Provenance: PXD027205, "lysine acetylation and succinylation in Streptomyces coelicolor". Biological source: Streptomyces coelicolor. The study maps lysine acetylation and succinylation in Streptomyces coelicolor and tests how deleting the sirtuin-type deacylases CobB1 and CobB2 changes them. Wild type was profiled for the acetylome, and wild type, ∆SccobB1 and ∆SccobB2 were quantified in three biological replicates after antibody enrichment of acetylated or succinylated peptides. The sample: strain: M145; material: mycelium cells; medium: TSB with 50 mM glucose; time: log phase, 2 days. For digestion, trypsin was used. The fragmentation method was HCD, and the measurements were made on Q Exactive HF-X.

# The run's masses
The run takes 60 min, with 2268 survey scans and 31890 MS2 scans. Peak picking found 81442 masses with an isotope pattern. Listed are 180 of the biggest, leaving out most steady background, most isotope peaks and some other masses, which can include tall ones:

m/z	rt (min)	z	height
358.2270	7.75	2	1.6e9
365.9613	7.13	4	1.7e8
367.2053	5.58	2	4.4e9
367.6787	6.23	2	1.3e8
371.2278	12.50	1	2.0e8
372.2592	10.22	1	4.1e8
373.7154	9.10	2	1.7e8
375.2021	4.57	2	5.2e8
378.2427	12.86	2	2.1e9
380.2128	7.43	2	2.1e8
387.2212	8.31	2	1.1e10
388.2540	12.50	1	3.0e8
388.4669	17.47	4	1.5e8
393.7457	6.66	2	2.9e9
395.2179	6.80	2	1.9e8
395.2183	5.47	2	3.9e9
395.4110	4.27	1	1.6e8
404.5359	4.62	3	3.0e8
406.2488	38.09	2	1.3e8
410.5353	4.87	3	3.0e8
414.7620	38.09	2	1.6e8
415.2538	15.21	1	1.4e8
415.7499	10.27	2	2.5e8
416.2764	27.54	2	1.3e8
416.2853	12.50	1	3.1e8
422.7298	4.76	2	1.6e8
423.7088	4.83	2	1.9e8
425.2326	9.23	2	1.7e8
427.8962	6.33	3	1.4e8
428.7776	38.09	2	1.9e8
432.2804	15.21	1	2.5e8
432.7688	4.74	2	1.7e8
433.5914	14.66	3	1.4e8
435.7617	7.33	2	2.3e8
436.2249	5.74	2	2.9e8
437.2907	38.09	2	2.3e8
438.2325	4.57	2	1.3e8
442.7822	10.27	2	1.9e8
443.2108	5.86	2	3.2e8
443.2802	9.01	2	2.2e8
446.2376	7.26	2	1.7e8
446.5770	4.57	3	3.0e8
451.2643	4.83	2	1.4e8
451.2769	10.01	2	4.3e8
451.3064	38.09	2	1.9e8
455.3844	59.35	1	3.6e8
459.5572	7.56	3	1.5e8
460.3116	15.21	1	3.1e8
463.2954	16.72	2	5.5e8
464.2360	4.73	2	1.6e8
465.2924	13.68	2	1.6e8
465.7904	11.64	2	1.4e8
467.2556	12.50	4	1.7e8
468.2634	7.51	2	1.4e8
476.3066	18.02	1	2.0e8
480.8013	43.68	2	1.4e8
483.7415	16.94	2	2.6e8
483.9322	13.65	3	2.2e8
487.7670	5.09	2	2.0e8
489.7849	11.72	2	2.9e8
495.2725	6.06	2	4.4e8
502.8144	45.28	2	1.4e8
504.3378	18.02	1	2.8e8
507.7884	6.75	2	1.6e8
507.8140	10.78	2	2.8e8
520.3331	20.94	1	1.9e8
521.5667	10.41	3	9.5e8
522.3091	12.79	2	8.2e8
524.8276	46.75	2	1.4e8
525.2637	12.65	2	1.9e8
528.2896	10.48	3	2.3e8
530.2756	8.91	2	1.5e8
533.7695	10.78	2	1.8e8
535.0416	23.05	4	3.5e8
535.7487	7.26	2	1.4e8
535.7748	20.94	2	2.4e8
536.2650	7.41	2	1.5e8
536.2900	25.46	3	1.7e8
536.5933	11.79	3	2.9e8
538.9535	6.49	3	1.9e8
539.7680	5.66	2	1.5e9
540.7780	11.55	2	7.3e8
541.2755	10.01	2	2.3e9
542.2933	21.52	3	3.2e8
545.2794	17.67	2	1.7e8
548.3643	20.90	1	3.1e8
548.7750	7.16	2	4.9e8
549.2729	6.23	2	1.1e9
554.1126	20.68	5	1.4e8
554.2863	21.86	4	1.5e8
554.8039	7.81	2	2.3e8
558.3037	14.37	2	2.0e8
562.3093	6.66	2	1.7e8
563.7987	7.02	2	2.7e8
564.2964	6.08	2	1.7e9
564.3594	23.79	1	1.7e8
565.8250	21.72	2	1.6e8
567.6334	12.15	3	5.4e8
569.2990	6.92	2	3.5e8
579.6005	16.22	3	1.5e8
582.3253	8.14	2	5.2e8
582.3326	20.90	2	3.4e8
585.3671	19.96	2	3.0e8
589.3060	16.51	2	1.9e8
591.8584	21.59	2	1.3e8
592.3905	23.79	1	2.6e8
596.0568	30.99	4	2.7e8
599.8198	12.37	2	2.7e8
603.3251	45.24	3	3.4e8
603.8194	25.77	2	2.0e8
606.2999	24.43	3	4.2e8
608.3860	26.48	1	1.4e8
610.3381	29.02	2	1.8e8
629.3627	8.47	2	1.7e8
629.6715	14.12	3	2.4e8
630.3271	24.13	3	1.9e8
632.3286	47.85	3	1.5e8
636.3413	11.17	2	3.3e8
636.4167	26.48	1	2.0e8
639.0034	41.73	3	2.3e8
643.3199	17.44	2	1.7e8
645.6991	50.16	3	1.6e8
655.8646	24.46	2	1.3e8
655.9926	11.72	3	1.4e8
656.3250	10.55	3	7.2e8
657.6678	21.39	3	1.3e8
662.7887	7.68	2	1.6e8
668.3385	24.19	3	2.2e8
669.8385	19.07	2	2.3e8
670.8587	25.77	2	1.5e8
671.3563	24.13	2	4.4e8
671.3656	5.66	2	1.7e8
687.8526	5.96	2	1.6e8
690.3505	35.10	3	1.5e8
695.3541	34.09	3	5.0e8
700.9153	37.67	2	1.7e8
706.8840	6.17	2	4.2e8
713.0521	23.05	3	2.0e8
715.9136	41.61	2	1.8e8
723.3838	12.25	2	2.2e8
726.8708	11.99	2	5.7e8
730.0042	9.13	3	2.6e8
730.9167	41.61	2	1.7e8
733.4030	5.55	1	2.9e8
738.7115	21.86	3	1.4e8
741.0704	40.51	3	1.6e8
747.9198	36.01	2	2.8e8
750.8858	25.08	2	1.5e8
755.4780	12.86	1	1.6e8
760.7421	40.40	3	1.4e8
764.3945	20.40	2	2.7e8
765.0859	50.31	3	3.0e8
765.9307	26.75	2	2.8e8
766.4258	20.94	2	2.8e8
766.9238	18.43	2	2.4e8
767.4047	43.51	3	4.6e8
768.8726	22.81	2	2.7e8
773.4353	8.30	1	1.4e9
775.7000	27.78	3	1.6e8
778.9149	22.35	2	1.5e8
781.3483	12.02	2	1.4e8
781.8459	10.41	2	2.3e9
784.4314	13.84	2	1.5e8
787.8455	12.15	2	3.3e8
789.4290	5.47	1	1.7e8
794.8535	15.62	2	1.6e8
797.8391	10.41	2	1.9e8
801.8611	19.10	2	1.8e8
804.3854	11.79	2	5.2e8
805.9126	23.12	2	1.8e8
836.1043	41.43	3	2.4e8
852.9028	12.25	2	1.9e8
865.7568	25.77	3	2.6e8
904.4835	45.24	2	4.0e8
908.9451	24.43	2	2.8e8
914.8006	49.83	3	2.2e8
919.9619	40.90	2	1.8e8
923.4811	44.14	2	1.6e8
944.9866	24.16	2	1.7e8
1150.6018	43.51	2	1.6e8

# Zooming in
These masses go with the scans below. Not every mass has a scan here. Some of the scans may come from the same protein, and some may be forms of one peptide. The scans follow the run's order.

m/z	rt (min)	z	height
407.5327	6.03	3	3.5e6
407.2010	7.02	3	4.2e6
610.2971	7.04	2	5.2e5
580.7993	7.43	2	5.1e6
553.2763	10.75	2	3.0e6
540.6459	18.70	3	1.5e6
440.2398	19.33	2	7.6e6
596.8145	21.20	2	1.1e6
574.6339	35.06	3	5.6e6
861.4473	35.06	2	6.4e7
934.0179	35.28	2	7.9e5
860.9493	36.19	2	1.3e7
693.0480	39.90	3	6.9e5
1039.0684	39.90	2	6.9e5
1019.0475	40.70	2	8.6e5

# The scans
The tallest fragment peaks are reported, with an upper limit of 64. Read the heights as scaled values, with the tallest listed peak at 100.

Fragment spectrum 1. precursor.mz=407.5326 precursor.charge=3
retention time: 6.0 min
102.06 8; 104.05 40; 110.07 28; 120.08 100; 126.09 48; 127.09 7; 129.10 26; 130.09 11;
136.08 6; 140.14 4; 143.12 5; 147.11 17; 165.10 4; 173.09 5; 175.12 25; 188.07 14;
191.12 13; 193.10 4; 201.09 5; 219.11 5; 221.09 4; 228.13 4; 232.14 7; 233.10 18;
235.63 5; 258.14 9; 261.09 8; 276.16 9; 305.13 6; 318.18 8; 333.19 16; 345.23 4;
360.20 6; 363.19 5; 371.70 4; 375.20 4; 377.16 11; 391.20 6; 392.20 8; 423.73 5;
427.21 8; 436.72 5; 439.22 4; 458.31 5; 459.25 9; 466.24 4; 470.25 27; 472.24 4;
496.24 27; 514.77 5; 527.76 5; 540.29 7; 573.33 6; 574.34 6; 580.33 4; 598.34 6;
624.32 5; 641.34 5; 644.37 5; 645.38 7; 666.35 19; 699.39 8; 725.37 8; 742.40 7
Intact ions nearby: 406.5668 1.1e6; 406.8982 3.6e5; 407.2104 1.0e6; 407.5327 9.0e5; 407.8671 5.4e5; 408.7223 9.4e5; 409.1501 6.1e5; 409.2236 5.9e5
Peak labels: 175.12 is y1; 232.14 is y2; 333.19 is y3; 470.25 is y4; 235.63 is y4(2+); 641.34 is y5; 742.40 is y6; 371.70 is y6(2+); 261.09 is b2; 624.32 is y5-NH3; 725.37 is y6-NH3; 363.19 is y6-NH3(2+); 436.72 is y7-NH3(2+); 472.24 is y8-NH3(2+); 233.10 is a2; 173.09 is EA-CO internal; 191.12 is AF-CO internal; 201.09 is EA internal; 219.11 is AF internal; 102.06 is imm(E); 104.05 is imm(M); 110.07 is imm(H); 120.08 is imm(F)
Top hit: MEAFTK[+43.0058]HTGR
Chance of being right: 80%
Other contenders: [+43.0058]-MEAFTKHTGR (5%)
Localization is not certain.
Source protein: 3-isopropylmalate dehydratase small subunit (leuD, O86535)

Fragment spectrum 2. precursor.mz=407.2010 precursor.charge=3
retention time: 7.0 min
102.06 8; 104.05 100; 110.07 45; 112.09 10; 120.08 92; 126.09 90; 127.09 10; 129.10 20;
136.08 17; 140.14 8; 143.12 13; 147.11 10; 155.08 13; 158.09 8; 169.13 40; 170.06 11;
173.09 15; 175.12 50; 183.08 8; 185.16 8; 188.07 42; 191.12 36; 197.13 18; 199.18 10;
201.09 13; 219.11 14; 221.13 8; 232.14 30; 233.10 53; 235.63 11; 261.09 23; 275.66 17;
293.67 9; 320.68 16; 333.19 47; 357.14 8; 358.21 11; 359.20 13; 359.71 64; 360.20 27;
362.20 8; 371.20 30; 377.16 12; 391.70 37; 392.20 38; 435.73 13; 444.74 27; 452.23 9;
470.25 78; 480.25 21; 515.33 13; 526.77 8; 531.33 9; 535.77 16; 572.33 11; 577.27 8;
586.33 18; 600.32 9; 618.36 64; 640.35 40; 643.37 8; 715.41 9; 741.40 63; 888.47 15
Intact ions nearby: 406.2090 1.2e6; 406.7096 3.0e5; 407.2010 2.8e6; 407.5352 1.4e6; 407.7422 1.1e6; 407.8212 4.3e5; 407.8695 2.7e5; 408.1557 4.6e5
Peak labels: 175.12 is y1; 232.14 is y2; 333.19 is y3; 470.25 is y4; 235.63 is y4(2+); 640.35 is y5; 320.68 is y5(2+); 741.40 is y6; 371.20 is y6(2+); 888.47 is y7; 444.74 is y7(2+); 480.25 is y8(2+); 261.09 is b2; 158.09 is y1-NH3; 452.23 is y4-H2O; 362.20 is y6-H2O(2+); 435.73 is y7-H2O(2+); 535.77 is y9-H2O(2+); 233.10 is a2; 173.09 is EA-CO internal; 183.08 is EA-H2O internal; 191.12 is AF-CO internal; 201.09 is EA internal; 219.11 is AF internal; 102.06 is imm(E); 104.05 is imm(M); 110.07 is imm(H); 112.09 is imm(R-NH3); 120.08 is imm(F); 126.09 is imm(K(ac)-NH3); 143.12 is imm(K(ac))
Top hit: MEAFTK[+42.0106]HTGR
Chance of being right: 99%
Source protein: 3-isopropylmalate dehydratase small subunit (leuD, O86535)

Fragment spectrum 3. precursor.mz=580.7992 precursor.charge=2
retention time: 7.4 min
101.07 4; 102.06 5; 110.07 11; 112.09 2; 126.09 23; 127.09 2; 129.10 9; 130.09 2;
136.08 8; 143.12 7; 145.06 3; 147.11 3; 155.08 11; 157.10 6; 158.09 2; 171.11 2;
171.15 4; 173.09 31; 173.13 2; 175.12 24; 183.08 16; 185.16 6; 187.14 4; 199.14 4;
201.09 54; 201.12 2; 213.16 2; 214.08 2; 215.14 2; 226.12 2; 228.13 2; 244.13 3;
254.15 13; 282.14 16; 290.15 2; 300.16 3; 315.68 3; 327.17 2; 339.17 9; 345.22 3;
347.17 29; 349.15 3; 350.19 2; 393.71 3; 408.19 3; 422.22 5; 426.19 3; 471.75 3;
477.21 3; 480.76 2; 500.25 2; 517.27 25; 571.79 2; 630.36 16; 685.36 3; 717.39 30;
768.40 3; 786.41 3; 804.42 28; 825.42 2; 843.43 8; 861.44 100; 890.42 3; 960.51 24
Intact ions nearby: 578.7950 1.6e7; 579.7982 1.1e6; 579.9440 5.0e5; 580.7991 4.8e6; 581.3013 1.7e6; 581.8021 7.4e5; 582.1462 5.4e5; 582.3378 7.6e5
Peak labels: 175.12 is y1; 290.15 is y2; 347.17 is y3; 517.27 is y4; 630.36 is y5; 315.68 is y5(2+); 717.39 is y6; 804.42 is y7; 861.44 is y8; 960.51 is y9; 480.76 is y9(2+); 201.09 is b2; 300.16 is b3; 158.09 is y1-NH3; 500.25 is y4-NH3; 350.19 is y6-H2O(2+); 786.41 is y7-H2O; 393.71 is y7-H2O(2+); 843.43 is y8-H2O; 422.22 is y8-H2O(2+); 471.75 is y9-H2O(2+); 183.08 is b2-H2O; 282.14 is b3-H2O; 339.17 is b4-H2O; 426.19 is b5-H2O; 102.06 is a1; 173.09 is a2; 571.79 is precursor-H2O(2+); 129.10 is VG-CO internal; 145.06 is GS internal; 157.10 is VG internal; 171.11 is AV internal; 173.13 is SL-CO internal; 201.12 is SL internal; 226.12 is VGS-H2O internal; 228.13 is K[+42.0106]G internal; 244.13 is VGS internal; 112.09 is imm(R-NH3); 126.09 is imm(K(ac)-NH3); 143.12 is imm(K(ac))
Top hit: EAVGSSLK[+42.0106]GDR
Chance of being right: 99%
Source protein: Delta-aminolevulinic acid dehydratase (hemB, P54919)

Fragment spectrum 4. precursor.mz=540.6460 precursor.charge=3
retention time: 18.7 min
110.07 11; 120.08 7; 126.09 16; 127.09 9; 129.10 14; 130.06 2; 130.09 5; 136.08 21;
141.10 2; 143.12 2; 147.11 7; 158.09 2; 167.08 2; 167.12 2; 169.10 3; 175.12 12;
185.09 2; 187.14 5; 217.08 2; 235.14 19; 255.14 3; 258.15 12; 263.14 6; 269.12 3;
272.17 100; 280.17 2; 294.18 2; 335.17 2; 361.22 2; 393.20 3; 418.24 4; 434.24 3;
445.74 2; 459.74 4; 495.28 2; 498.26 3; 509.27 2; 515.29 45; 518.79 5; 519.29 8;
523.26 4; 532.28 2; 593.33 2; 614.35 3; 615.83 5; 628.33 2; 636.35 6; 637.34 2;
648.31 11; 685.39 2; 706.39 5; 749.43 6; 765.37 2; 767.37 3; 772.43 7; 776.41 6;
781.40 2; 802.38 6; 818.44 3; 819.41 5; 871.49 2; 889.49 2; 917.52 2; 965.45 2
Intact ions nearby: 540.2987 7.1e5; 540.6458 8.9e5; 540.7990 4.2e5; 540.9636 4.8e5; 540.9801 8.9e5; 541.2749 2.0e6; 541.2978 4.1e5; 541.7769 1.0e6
Peak labels: 175.12 is y1; 418.24 is y4; 515.29 is y5; 258.15 is y5(2+); 614.35 is y6; 685.39 is y7; 772.43 is y8; 871.49 is y9; 523.26 is b4; 636.35 is b5; 749.43 is b6; 158.09 is y1-NH3; 498.26 is y5-NH3; 127.09 is b2-H2O(2+); 917.52 is b8-H2O; 495.28 is b9-NH3(2+); 593.33 is b11-NH3(2+); 110.07 is imm(H)
Top hit: VK[+43.0058]HDLIVSAVPATAR
Chance of being right: 75%
Other contenders: [+43.0058]-VKHDLIVSAVPATAR (10%)
Localization is not certain.
Source protein: DNA topoisomerase (ATP-hydrolyzing) (SCO5836, O50510)

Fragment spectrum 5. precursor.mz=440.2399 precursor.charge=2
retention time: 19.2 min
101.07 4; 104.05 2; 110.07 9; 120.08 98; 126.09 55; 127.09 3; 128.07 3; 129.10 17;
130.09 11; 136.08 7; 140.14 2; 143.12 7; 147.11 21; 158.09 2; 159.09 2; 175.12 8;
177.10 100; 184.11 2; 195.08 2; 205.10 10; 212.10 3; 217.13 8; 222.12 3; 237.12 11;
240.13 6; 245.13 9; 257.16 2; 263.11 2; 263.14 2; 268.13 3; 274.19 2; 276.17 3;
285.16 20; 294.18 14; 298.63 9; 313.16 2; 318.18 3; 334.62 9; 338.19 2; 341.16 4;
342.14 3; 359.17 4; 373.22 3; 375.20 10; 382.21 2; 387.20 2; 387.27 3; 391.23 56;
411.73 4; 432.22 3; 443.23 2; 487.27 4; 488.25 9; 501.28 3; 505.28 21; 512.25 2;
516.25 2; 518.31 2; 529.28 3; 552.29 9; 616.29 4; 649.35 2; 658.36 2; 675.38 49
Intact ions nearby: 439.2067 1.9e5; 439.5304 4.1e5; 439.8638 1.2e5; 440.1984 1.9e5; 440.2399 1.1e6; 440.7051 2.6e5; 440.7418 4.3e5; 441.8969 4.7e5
Peak labels: 147.11 is y1; 294.18 is y2; 391.23 is y3; 505.28 is y4; 675.38 is y5; 338.19 is y5(2+); 411.73 is y6(2+); 205.10 is b2; 375.20 is b3; 245.13 is b4(2+); 129.10 is y1-H2O; 130.09 is y1-NH3; 276.17 is y2-H2O; 373.22 is y3-H2O; 487.27 is y4-H2O; 488.25 is y4-NH3; 658.36 is y5-NH3; 177.10 is a2; 184.11 is NP-CO internal; 212.10 is NP internal; 257.16 is K[+42.0106]N-CO internal; 285.16 is K[+42.0106]N internal; 318.18 is FK[+42.0106] internal; 359.17 is NPF internal; 382.21 is K[+42.0106]NP internal; 432.22 is FK[+42.0106]N internal; 529.28 is FK[+42.0106]NP internal; 120.08 is imm(F); 126.09 is imm(K(ac)-NH3); 143.12 is imm(K(ac))
Top hit: GFK[+42.0106]NPFK
Chance of being right: 99%
Source protein: Large ribosomal subunit protein uL15 (rplO, P46787)

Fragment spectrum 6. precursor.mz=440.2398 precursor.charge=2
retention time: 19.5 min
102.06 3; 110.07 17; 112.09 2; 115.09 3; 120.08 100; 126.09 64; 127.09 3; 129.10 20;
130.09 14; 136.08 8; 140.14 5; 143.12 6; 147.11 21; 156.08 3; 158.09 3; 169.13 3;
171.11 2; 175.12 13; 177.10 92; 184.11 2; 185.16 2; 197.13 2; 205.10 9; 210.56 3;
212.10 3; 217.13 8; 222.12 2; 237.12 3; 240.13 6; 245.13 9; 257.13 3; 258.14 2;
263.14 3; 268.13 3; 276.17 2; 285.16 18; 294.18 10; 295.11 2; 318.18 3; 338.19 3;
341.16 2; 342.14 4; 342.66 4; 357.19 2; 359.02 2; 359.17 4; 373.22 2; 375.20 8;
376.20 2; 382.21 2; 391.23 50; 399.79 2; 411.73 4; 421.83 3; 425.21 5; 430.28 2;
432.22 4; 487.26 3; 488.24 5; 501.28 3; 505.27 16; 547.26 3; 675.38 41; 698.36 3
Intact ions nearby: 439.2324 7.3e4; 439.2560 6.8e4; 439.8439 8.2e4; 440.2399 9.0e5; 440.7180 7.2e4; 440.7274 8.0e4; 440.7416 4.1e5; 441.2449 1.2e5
The same precursor as scan 5 and at about the same time. Recurring here: that scan's b4(2+), y1, y2, y3, y4, y5, y5(2+) and y6(2+).
Peak labels: 147.11 is y1; 294.18 is y2; 391.23 is y3; 505.27 is y4; 675.38 is y5; 338.19 is y5(2+); 411.73 is y6(2+); 205.10 is b2; 375.20 is b3; 245.13 is b4(2+); 129.10 is y1-H2O; 130.09 is y1-NH3; 276.17 is y2-H2O; 373.22 is y3-H2O; 487.26 is y4-H2O; 488.24 is y4-NH3; 357.19 is b3-H2O; 177.10 is a2; 184.11 is NP-CO internal; 212.10 is NP internal; 285.16 is K[+42.0106]N internal; 318.18 is FK[+42.0106] internal; 359.17 is NPF internal; 382.21 is K[+42.0106]NP internal; 432.22 is FK[+42.0106]N internal; 120.08 is imm(F); 126.09 is imm(K(ac)-NH3); 143.12 is imm(K(ac))
Top hit: GFK[+42.0106]NPFK
Chance of being right: 99%
Source protein: Large ribosomal subunit protein uL15 (rplO, P46787)

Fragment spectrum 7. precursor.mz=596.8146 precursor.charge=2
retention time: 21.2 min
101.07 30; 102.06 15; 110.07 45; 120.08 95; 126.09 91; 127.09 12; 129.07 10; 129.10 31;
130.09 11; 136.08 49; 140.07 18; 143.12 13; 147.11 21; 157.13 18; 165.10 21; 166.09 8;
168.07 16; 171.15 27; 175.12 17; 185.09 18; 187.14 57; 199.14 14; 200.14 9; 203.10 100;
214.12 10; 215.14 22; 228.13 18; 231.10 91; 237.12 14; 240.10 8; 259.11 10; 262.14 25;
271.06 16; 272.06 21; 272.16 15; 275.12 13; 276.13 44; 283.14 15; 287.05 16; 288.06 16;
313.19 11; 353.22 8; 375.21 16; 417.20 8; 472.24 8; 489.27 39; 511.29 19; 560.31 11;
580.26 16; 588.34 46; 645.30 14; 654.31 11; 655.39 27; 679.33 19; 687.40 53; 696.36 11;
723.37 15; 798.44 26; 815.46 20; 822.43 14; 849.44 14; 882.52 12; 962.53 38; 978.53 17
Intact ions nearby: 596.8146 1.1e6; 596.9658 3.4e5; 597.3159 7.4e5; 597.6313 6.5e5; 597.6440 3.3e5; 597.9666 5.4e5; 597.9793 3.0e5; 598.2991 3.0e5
Peak labels: 147.11 is y1; 262.14 is y2; 489.27 is y4; 588.34 is y5; 687.40 is y6; 815.46 is y7; 962.53 is y8; 231.10 is b2; 129.10 is y1-H2O; 130.09 is y1-NH3; 472.24 is y4-NH3; 798.44 is y7-NH3; 203.10 is a2; 313.19 is VVN internal; 101.07 is imm(Q); 102.06 is imm(E); 120.08 is imm(F)
Top hit: TEFQVVNLDK
Chance of being right: 99%
Source protein: Large ribosomal subunit protein uL15 (rplO, P46787)

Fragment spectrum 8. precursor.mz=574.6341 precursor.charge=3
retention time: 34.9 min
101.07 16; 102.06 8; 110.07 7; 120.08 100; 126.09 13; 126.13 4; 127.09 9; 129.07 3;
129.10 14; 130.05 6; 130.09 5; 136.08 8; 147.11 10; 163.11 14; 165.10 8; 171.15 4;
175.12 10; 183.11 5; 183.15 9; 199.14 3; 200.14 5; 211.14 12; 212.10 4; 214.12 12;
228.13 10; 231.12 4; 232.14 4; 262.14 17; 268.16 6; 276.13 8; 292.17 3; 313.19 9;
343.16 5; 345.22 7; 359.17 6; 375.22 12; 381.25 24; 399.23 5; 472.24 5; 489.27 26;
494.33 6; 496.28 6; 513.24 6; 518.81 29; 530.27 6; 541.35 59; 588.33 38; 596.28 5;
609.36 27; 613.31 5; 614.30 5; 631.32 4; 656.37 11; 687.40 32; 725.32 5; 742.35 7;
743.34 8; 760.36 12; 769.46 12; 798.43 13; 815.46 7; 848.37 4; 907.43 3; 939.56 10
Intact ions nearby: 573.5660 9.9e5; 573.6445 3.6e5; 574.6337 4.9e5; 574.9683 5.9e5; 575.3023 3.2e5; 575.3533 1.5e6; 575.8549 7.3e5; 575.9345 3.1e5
Against scan 7, this peptide measures about 529.27 Da heavier. The peaks in common include scan 7's y1, y2, y4, y5, y6 and y7. Moved by the same mass: scan 7's b2 to 760.36 (b6 here).
Peak labels: 147.11 is y1; 262.14 is y2; 375.22 is y3; 489.27 is y4; 588.33 is y5; 687.40 is y6; 815.46 is y7; 212.10 is b2; 359.17 is b3; 530.27 is b4; 631.32 is b5; 760.36 is b6; 907.43 is b7; 129.10 is y1-H2O; 130.09 is y1-NH3; 472.24 is y4-NH3; 798.43 is y7-NH3; 399.23 is y7-H2O(2+); 513.24 is b4-NH3; 613.31 is b5-H2O; 614.30 is b5-NH3; 742.35 is b6-H2O; 743.34 is b6-NH3; 171.15 is VV-CO internal; 199.14 is VV internal; 200.14 is QV-CO internal; 214.12 is VN internal; 228.13 is QV internal; 276.13 is FQ internal; 313.19 is VVN internal; 343.16 is NLD internal; 101.07 is imm(Q); 102.06 is imm(E); 120.08 is imm(F)
Top hit: NPFK[+43.0058]TEFQVVNLDK
Chance of being right: 90%
Source protein: Large ribosomal subunit protein uL15 (rplO, P46787)

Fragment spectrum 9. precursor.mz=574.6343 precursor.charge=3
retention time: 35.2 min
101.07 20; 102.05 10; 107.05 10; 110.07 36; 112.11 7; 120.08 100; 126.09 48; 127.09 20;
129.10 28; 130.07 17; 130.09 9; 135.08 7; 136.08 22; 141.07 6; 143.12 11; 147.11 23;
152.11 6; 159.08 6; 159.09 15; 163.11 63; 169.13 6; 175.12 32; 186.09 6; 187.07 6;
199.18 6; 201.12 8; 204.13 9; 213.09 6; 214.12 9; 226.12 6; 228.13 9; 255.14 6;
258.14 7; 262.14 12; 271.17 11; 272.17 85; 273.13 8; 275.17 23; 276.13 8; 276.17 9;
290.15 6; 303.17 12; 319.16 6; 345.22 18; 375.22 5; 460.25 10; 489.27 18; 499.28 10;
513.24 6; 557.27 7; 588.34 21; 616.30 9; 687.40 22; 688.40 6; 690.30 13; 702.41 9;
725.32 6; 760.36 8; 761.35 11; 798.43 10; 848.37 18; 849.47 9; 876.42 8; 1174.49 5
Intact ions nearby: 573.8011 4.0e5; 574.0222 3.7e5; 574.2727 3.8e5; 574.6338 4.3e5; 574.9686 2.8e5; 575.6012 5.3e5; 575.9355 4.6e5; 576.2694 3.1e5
The same precursor as scan 8 and at about the same time. The peaks in common include scan 8's b6, y1, y2, y3, y4, y5 and y6.
Peak labels: 147.11 is y1; 262.14 is y2; 375.22 is y3; 489.27 is y4; 588.34 is y5; 687.40 is y6; 760.36 is b6; 129.10 is y1-H2O; 130.09 is y1-NH3; 798.43 is y7-NH3; 513.24 is b4-NH3; 101.07 is imm(Q); 102.05 is imm(E); 120.08 is imm(F)
Top hit: NPFK[+43.0058]TEFQVVNLDK
Chance of being right: 85%
Other contenders: [+43.0058]-NPFKTEFQVVNLDK (5%)
Localization is not certain.
Source protein: Large ribosomal subunit protein uL15 (rplO, P46787)

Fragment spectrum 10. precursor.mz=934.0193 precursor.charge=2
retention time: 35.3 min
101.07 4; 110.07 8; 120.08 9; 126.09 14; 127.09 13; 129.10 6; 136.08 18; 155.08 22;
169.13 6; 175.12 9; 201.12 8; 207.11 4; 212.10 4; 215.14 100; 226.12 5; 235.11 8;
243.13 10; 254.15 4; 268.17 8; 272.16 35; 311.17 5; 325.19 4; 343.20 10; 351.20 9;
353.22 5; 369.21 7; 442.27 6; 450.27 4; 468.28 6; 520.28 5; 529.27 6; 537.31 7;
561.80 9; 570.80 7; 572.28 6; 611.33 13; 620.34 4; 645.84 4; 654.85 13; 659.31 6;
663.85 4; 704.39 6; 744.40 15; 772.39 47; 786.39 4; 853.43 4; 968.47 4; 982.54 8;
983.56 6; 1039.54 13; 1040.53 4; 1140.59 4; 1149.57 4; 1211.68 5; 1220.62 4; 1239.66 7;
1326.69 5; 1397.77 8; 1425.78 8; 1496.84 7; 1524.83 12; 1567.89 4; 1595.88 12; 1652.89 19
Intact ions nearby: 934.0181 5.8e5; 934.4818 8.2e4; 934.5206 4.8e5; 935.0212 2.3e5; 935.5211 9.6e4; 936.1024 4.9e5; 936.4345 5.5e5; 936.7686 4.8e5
Peak labels: 215.14 is y2; 272.16 is y3; 343.20 is y4; 442.27 is y5; 572.28 is b6; 659.31 is b7; 772.39 is b8; 1039.54 is b10; 520.28 is b10(2+); 1140.59 is b11; 570.80 is b11(2+); 1239.66 is b12; 620.34 is b12(2+); 1326.69 is b13; 663.85 is b13(2+); 1425.78 is b14; 1524.83 is b15; 1595.88 is b16; 1652.89 is b17; 254.15 is y3-H2O; 325.19 is y4-H2O; 561.80 is b11-H2O(2+); 611.33 is b12-H2O(2+); 654.85 is b13-H2O(2+); 704.39 is b14-H2O(2+); 744.40 is a8; 1211.68 is a12; 1397.77 is a14; 1496.84 is a15; 127.09 is GP-CO internal; 155.08 is GP internal; 201.12 is SL internal; 226.12 is AGP internal; 268.17 is PK[+42.0106] internal; 351.20 is PK[+42.0106]T-H2O internal; 369.21 is PK[+42.0106]T internal; 468.28 is SLPK[+42.0106] internal; 126.09 is imm(K(ac)-NH3)
Top hit: RDGSGVSLPK[+42.0106]TVSVVAGPV
Chance of being right: 99%
Source protein: DNA topoisomerase (ATP-hydrolyzing) (SCO5836, O50510)

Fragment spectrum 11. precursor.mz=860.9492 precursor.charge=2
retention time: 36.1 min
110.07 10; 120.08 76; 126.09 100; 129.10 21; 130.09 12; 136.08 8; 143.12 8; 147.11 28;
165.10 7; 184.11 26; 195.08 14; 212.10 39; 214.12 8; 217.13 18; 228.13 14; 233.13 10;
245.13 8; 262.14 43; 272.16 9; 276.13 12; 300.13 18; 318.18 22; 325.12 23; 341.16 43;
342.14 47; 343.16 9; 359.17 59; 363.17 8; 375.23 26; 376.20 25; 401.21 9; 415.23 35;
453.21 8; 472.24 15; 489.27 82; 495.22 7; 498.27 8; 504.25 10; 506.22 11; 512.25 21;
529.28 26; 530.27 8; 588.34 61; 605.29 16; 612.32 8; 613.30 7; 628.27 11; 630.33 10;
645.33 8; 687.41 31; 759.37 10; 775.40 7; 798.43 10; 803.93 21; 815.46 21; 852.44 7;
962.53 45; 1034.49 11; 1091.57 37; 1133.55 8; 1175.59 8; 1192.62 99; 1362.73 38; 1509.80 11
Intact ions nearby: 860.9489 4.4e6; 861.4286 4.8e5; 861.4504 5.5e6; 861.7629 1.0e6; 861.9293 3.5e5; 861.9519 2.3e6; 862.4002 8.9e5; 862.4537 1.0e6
Compared with scan 8, the neutral mass is about 1.00 Da lighter. The peaks in common include that scan's b3, y1, y2, y3, y4, y5, y6 and y7. Moved by the same mass: that scan's b4 to 529.28, b5 to 630.33, b6 to 759.37.
Peak labels: 147.11 is y1; 262.14 is y2; 375.23 is y3; 489.27 is y4; 588.34 is y5; 687.41 is y6; 815.46 is y7; 962.53 is y8; 1091.57 is y9; 1192.62 is y10; 1362.73 is y11; 1509.80 is y12; 803.93 is y13(2+); 212.10 is b2; 359.17 is b3; 529.28 is b4; 630.33 is b5; 759.37 is b6; 1034.49 is b8; 1133.55 is b9; 129.10 is y1-H2O; 130.09 is y1-NH3; 472.24 is y4-NH3; 798.43 is y7-NH3; 1175.59 is y10-NH3; 195.08 is b2-NH3; 341.16 is b3-H2O; 342.14 is b3-NH3; 512.25 is b4-NH3; 612.32 is b5-H2O; 613.30 is b5-NH3; 184.11 is a2; 852.44 is precursor-NH3(2+); 214.12 is VN internal; 217.13 is PF-CO internal; 228.13 is QV internal; 245.13 is PF internal; 272.16 is K[+42.0106]T internal; 276.13 is FQ internal; 318.18 is FK[+42.0106] internal; 343.16 is NLD internal; 415.23 is PFK[+42.0106] internal; 504.25 is EFQV internal; 506.22 is TEFQ internal; 120.08 is imm(F); 126.09 is imm(K(ac)-NH3); 143.12 is imm(K(ac))
Top hit: NPFK[+42.0106]TEFQVVNLDK
Chance of being right: 99%
Source protein: Large ribosomal subunit protein uL15 (rplO, P46787)

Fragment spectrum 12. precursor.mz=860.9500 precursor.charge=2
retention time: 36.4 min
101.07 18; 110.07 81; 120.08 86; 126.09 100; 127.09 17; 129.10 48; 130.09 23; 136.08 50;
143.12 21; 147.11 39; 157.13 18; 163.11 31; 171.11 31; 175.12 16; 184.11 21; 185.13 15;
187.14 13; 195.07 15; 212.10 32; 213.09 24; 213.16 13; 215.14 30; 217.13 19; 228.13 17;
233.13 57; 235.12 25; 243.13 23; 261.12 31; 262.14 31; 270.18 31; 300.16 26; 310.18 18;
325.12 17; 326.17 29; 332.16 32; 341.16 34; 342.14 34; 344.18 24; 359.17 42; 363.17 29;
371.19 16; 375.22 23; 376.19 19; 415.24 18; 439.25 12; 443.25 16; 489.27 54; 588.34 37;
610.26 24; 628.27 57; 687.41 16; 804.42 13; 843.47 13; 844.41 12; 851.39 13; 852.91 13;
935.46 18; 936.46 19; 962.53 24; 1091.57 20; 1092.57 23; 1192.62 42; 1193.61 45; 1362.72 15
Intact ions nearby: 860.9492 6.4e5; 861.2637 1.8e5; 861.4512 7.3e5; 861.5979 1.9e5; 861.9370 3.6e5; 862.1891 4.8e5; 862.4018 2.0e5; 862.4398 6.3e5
The same precursor as scan 11 and at about the same time. The peaks in common include scan 11's y2, y3, y4, y5, y8, y9, y10 and y11.
Peak labels: 147.11 is y1; 262.14 is y2; 375.22 is y3; 489.27 is y4; 588.34 is y5; 962.53 is y8; 1091.57 is y9; 1192.62 is y10; 1362.72 is y11; 212.10 is b2; 359.17 is b3; 129.10 is y1-H2O; 130.09 is y1-NH3; 195.07 is b2-NH3; 341.16 is b3-H2O; 342.14 is b3-NH3; 184.11 is a2; 415.24 is PFK[+42.0106] internal; 101.07 is imm(Q); 120.08 is imm(F); 126.09 is imm(K(ac)-NH3); 143.12 is imm(K(ac)); 1092.57 is y9 iso1
Top hit: NPFK[+42.0106]TEFQVVNLDK
Chance of being right: 99%
Source protein: Large ribosomal subunit protein uL15 (rplO, P46787)

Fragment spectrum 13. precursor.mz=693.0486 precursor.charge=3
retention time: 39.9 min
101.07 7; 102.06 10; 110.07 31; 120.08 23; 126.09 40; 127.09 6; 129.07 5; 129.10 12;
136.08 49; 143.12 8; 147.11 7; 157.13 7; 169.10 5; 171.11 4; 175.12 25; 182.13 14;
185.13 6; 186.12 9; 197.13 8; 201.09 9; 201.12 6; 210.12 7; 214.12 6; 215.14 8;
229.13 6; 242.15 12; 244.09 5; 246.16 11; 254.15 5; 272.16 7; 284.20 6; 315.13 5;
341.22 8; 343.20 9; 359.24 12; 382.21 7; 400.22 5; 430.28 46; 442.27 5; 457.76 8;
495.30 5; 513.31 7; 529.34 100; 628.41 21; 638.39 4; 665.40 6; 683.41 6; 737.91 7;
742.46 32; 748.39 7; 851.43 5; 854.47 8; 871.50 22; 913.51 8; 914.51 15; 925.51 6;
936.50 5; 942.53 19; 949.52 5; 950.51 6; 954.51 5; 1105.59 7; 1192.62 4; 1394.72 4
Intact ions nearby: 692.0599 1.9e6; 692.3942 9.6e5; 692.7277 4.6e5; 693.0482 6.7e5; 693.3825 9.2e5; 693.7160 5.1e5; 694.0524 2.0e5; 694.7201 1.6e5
Peak labels: 175.12 is y1; 246.16 is y2; 359.24 is y3; 430.28 is y4; 529.34 is y5; 628.41 is y6; 742.46 is y7; 871.50 is y8; 942.53 is y9; 1192.62 is y11; 1394.72 is y13; 129.07 is b2; 242.15 is b3; 343.20 is b4; 400.22 is b5; 513.31 is b6; 683.41 is b7; 229.13 is y2-NH3; 854.47 is y8-NH3; 925.51 is y9-NH3; 382.21 is b5-H2O; 495.30 is b6-H2O; 665.40 is b7-H2O; 851.43 is b17-NH3(2+); 101.07 is a2; 157.13 is AL-CO internal; 171.11 is GL internal; 185.13 is AL internal; 186.12 is NV-CO internal; 197.13 is LT-H2O internal; 201.09 is AE internal; 214.12 is NV internal; 215.14 is LT internal; 244.09 is EN internal; 254.15 is K[+42.0106]T-H2O internal; 272.16 is K[+42.0106]T internal; 284.20 is LK[+42.0106] internal; 315.13 is AEN internal; 341.22 is GLK[+42.0106] internal; 102.06 is imm(E); 126.09 is imm(K(ac)-NH3); 136.08 is imm(Y); 143.12 is imm(K(ac))
Top hit: GALTGLK[+42.0106]TTSYAENVVALAR
Chance of being right: 99%
Source protein: aminodeoxychorismate lyase (SCO1546, Q9L1D6)

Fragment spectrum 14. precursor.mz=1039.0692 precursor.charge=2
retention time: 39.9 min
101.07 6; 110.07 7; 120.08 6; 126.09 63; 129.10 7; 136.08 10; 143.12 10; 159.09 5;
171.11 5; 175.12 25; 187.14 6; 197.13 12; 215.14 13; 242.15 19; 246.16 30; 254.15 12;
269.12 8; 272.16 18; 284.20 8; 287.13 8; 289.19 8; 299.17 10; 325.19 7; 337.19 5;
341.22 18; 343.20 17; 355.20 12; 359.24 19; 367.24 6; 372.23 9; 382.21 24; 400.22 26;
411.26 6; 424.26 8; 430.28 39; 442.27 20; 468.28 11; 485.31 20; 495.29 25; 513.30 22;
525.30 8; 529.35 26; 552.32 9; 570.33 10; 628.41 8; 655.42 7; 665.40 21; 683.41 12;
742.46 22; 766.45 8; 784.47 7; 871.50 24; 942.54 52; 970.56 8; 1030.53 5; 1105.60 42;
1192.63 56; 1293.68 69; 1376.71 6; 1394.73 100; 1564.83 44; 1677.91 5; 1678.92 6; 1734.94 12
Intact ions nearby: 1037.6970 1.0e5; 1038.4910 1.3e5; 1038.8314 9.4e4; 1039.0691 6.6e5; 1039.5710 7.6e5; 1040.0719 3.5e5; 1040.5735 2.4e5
Same neutral mass as scan 13, at another charge and at about the same time. Recurring here: scan 13's y4, y5, y6, y7, y8, y9, y11 and y13.
Peak labels: 175.12 is y1; 246.16 is y2; 359.24 is y3; 430.28 is y4; 529.35 is y5; 628.41 is y6; 742.46 is y7; 871.50 is y8; 942.54 is y9; 1105.60 is y10; 1192.63 is y11; 1293.68 is y12; 1394.73 is y13; 1564.83 is y14; 1677.91 is y15; 1734.94 is y16; 242.15 is b3; 343.20 is b4; 400.22 is b5; 513.30 is b6; 683.41 is b7; 1376.71 is y13-H2O; 325.19 is b4-H2O; 382.21 is b5-H2O; 495.29 is b6-H2O; 665.40 is b7-H2O; 766.45 is b8-H2O; 101.07 is a2; 372.23 is a5; 485.31 is a6; 171.11 is GL internal; 187.14 is LT-CO internal; 197.13 is LT-H2O internal; 215.14 is LT internal; 254.15 is K[+42.0106]T-H2O internal; 272.16 is K[+42.0106]T internal; 284.20 is LK[+42.0106] internal; 341.22 is GLK[+42.0106] internal; 442.27 is TGLK[+42.0106] internal; 126.09 is imm(K(ac)-NH3); 136.08 is imm(Y); 143.12 is imm(K(ac)); 1678.92 is y15 iso1
Top hit: GALTGLK[+42.0106]TTSYAENVVALAR
Chance of being right: 99%
Source protein: aminodeoxychorismate lyase (SCO1546, Q9L1D6)

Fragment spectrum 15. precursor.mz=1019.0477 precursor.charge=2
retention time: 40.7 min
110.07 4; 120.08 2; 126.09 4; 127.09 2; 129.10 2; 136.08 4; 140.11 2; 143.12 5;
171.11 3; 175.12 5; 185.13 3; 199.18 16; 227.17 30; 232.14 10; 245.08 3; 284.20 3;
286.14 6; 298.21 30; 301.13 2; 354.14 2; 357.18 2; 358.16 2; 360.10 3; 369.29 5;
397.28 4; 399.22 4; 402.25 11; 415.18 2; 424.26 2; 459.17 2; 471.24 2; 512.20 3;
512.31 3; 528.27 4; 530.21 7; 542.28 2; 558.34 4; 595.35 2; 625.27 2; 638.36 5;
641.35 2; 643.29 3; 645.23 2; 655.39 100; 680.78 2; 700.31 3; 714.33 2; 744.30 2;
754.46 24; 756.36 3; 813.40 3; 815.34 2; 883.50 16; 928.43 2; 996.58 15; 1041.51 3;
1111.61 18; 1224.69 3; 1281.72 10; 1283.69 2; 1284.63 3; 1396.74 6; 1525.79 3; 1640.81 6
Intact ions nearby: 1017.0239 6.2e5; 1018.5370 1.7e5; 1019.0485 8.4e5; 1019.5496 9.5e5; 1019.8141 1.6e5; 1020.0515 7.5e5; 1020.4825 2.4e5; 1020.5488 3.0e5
Peak labels: 175.12 is y1; 232.14 is y2; 402.25 is y3; 558.34 is y5; 655.39 is y6; 754.46 is y7; 883.50 is y8; 996.58 is y9; 1111.61 is y10; 1224.69 is y11; 1281.72 is y12; 1396.74 is y13; 1525.79 is y14; 1640.81 is y15; 227.17 is b2; 298.21 is b3; 397.28 is b4; 512.31 is b5; 641.35 is b6; 813.40 is b8; 1041.51 is b10; 638.36 is y6-NH3; 199.18 is a2; 369.29 is a4; 171.11 is AV internal; 185.13 is LA internal; 245.08 is DE internal; 284.20 is LAV internal; 286.14 is AVD internal; 358.16 is DLE internal; 360.10 is DED internal; 399.22 is LAVD internal; 415.18 is AVDE internal; 424.26 is PGVK[+42.0106] internal; 459.17 is VDED internal; 471.24 is LDLE internal; 126.09 is imm(K(ac)-NH3); 143.12 is imm(K(ac))
Top hit: ILAVDEDGLDLEVPGVK[+42.0106]GR
Chance of being right: 99%
Source protein: Ribosome maturation factor RimP (rimP, Q9KYR2)

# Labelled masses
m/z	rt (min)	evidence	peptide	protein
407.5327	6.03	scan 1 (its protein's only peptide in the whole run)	MEAFTK[+43.0058]HTGR (site uncertain)	leuD (rests on one peptide)
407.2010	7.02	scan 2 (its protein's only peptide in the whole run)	MEAFTK[+42.0106]HTGR	leuD (rests on one peptide)
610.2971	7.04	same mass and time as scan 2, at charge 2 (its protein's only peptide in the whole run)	MEAFTK[+42.0106]HTGR	leuD (rests on one peptide)
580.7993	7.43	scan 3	EAVGSSLK[+42.0106]GDR	hemB
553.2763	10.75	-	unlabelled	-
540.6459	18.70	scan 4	VK[+43.0058]HDLIVSAVPATAR (site uncertain)	DNA topoisomerase (ATP-hydrolyzing) (O50510)
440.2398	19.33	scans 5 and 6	GFK[+42.0106]NPFK	rplO
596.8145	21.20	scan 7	TEFQVVNLDK	rplO
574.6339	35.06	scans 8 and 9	NPFK[+43.0058]TEFQVVNLDK	rplO
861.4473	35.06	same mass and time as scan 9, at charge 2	NPFK[+43.0058]TEFQVVNLDK (site uncertain)	rplO
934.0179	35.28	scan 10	RDGSGVSLPK[+42.0106]TVSVVAGPV	DNA topoisomerase (ATP-hydrolyzing) (O50510)
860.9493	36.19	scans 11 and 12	NPFK[+42.0106]TEFQVVNLDK	rplO
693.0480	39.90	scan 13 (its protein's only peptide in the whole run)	GALTGLK[+42.0106]TTSYAENVVALAR	aminodeoxychorismate lyase (Q9L1D6) (rests on one peptide)
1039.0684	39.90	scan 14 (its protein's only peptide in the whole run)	GALTGLK[+42.0106]TTSYAENVVALAR	aminodeoxychorismate lyase (Q9L1D6) (rests on one peptide)
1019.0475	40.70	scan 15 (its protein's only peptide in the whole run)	ILAVDEDGLDLEVPGVK[+42.0106]GR	rimP (rests on one peptide)

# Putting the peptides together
- Scans 4 and 10: 2 peptides of DNA topoisomerase (ATP-hydrolyzing) (SCO5836, O50510). These scans cover residues 547-561 and 800-818 of its 818 residues.
- Scans 5, 6, 7, 8, 9, 11 and 12: 3 peptides of Large ribosomal subunit protein uL15 (rplO, P46787). These scans cover residues 69-85 of its 151 residues.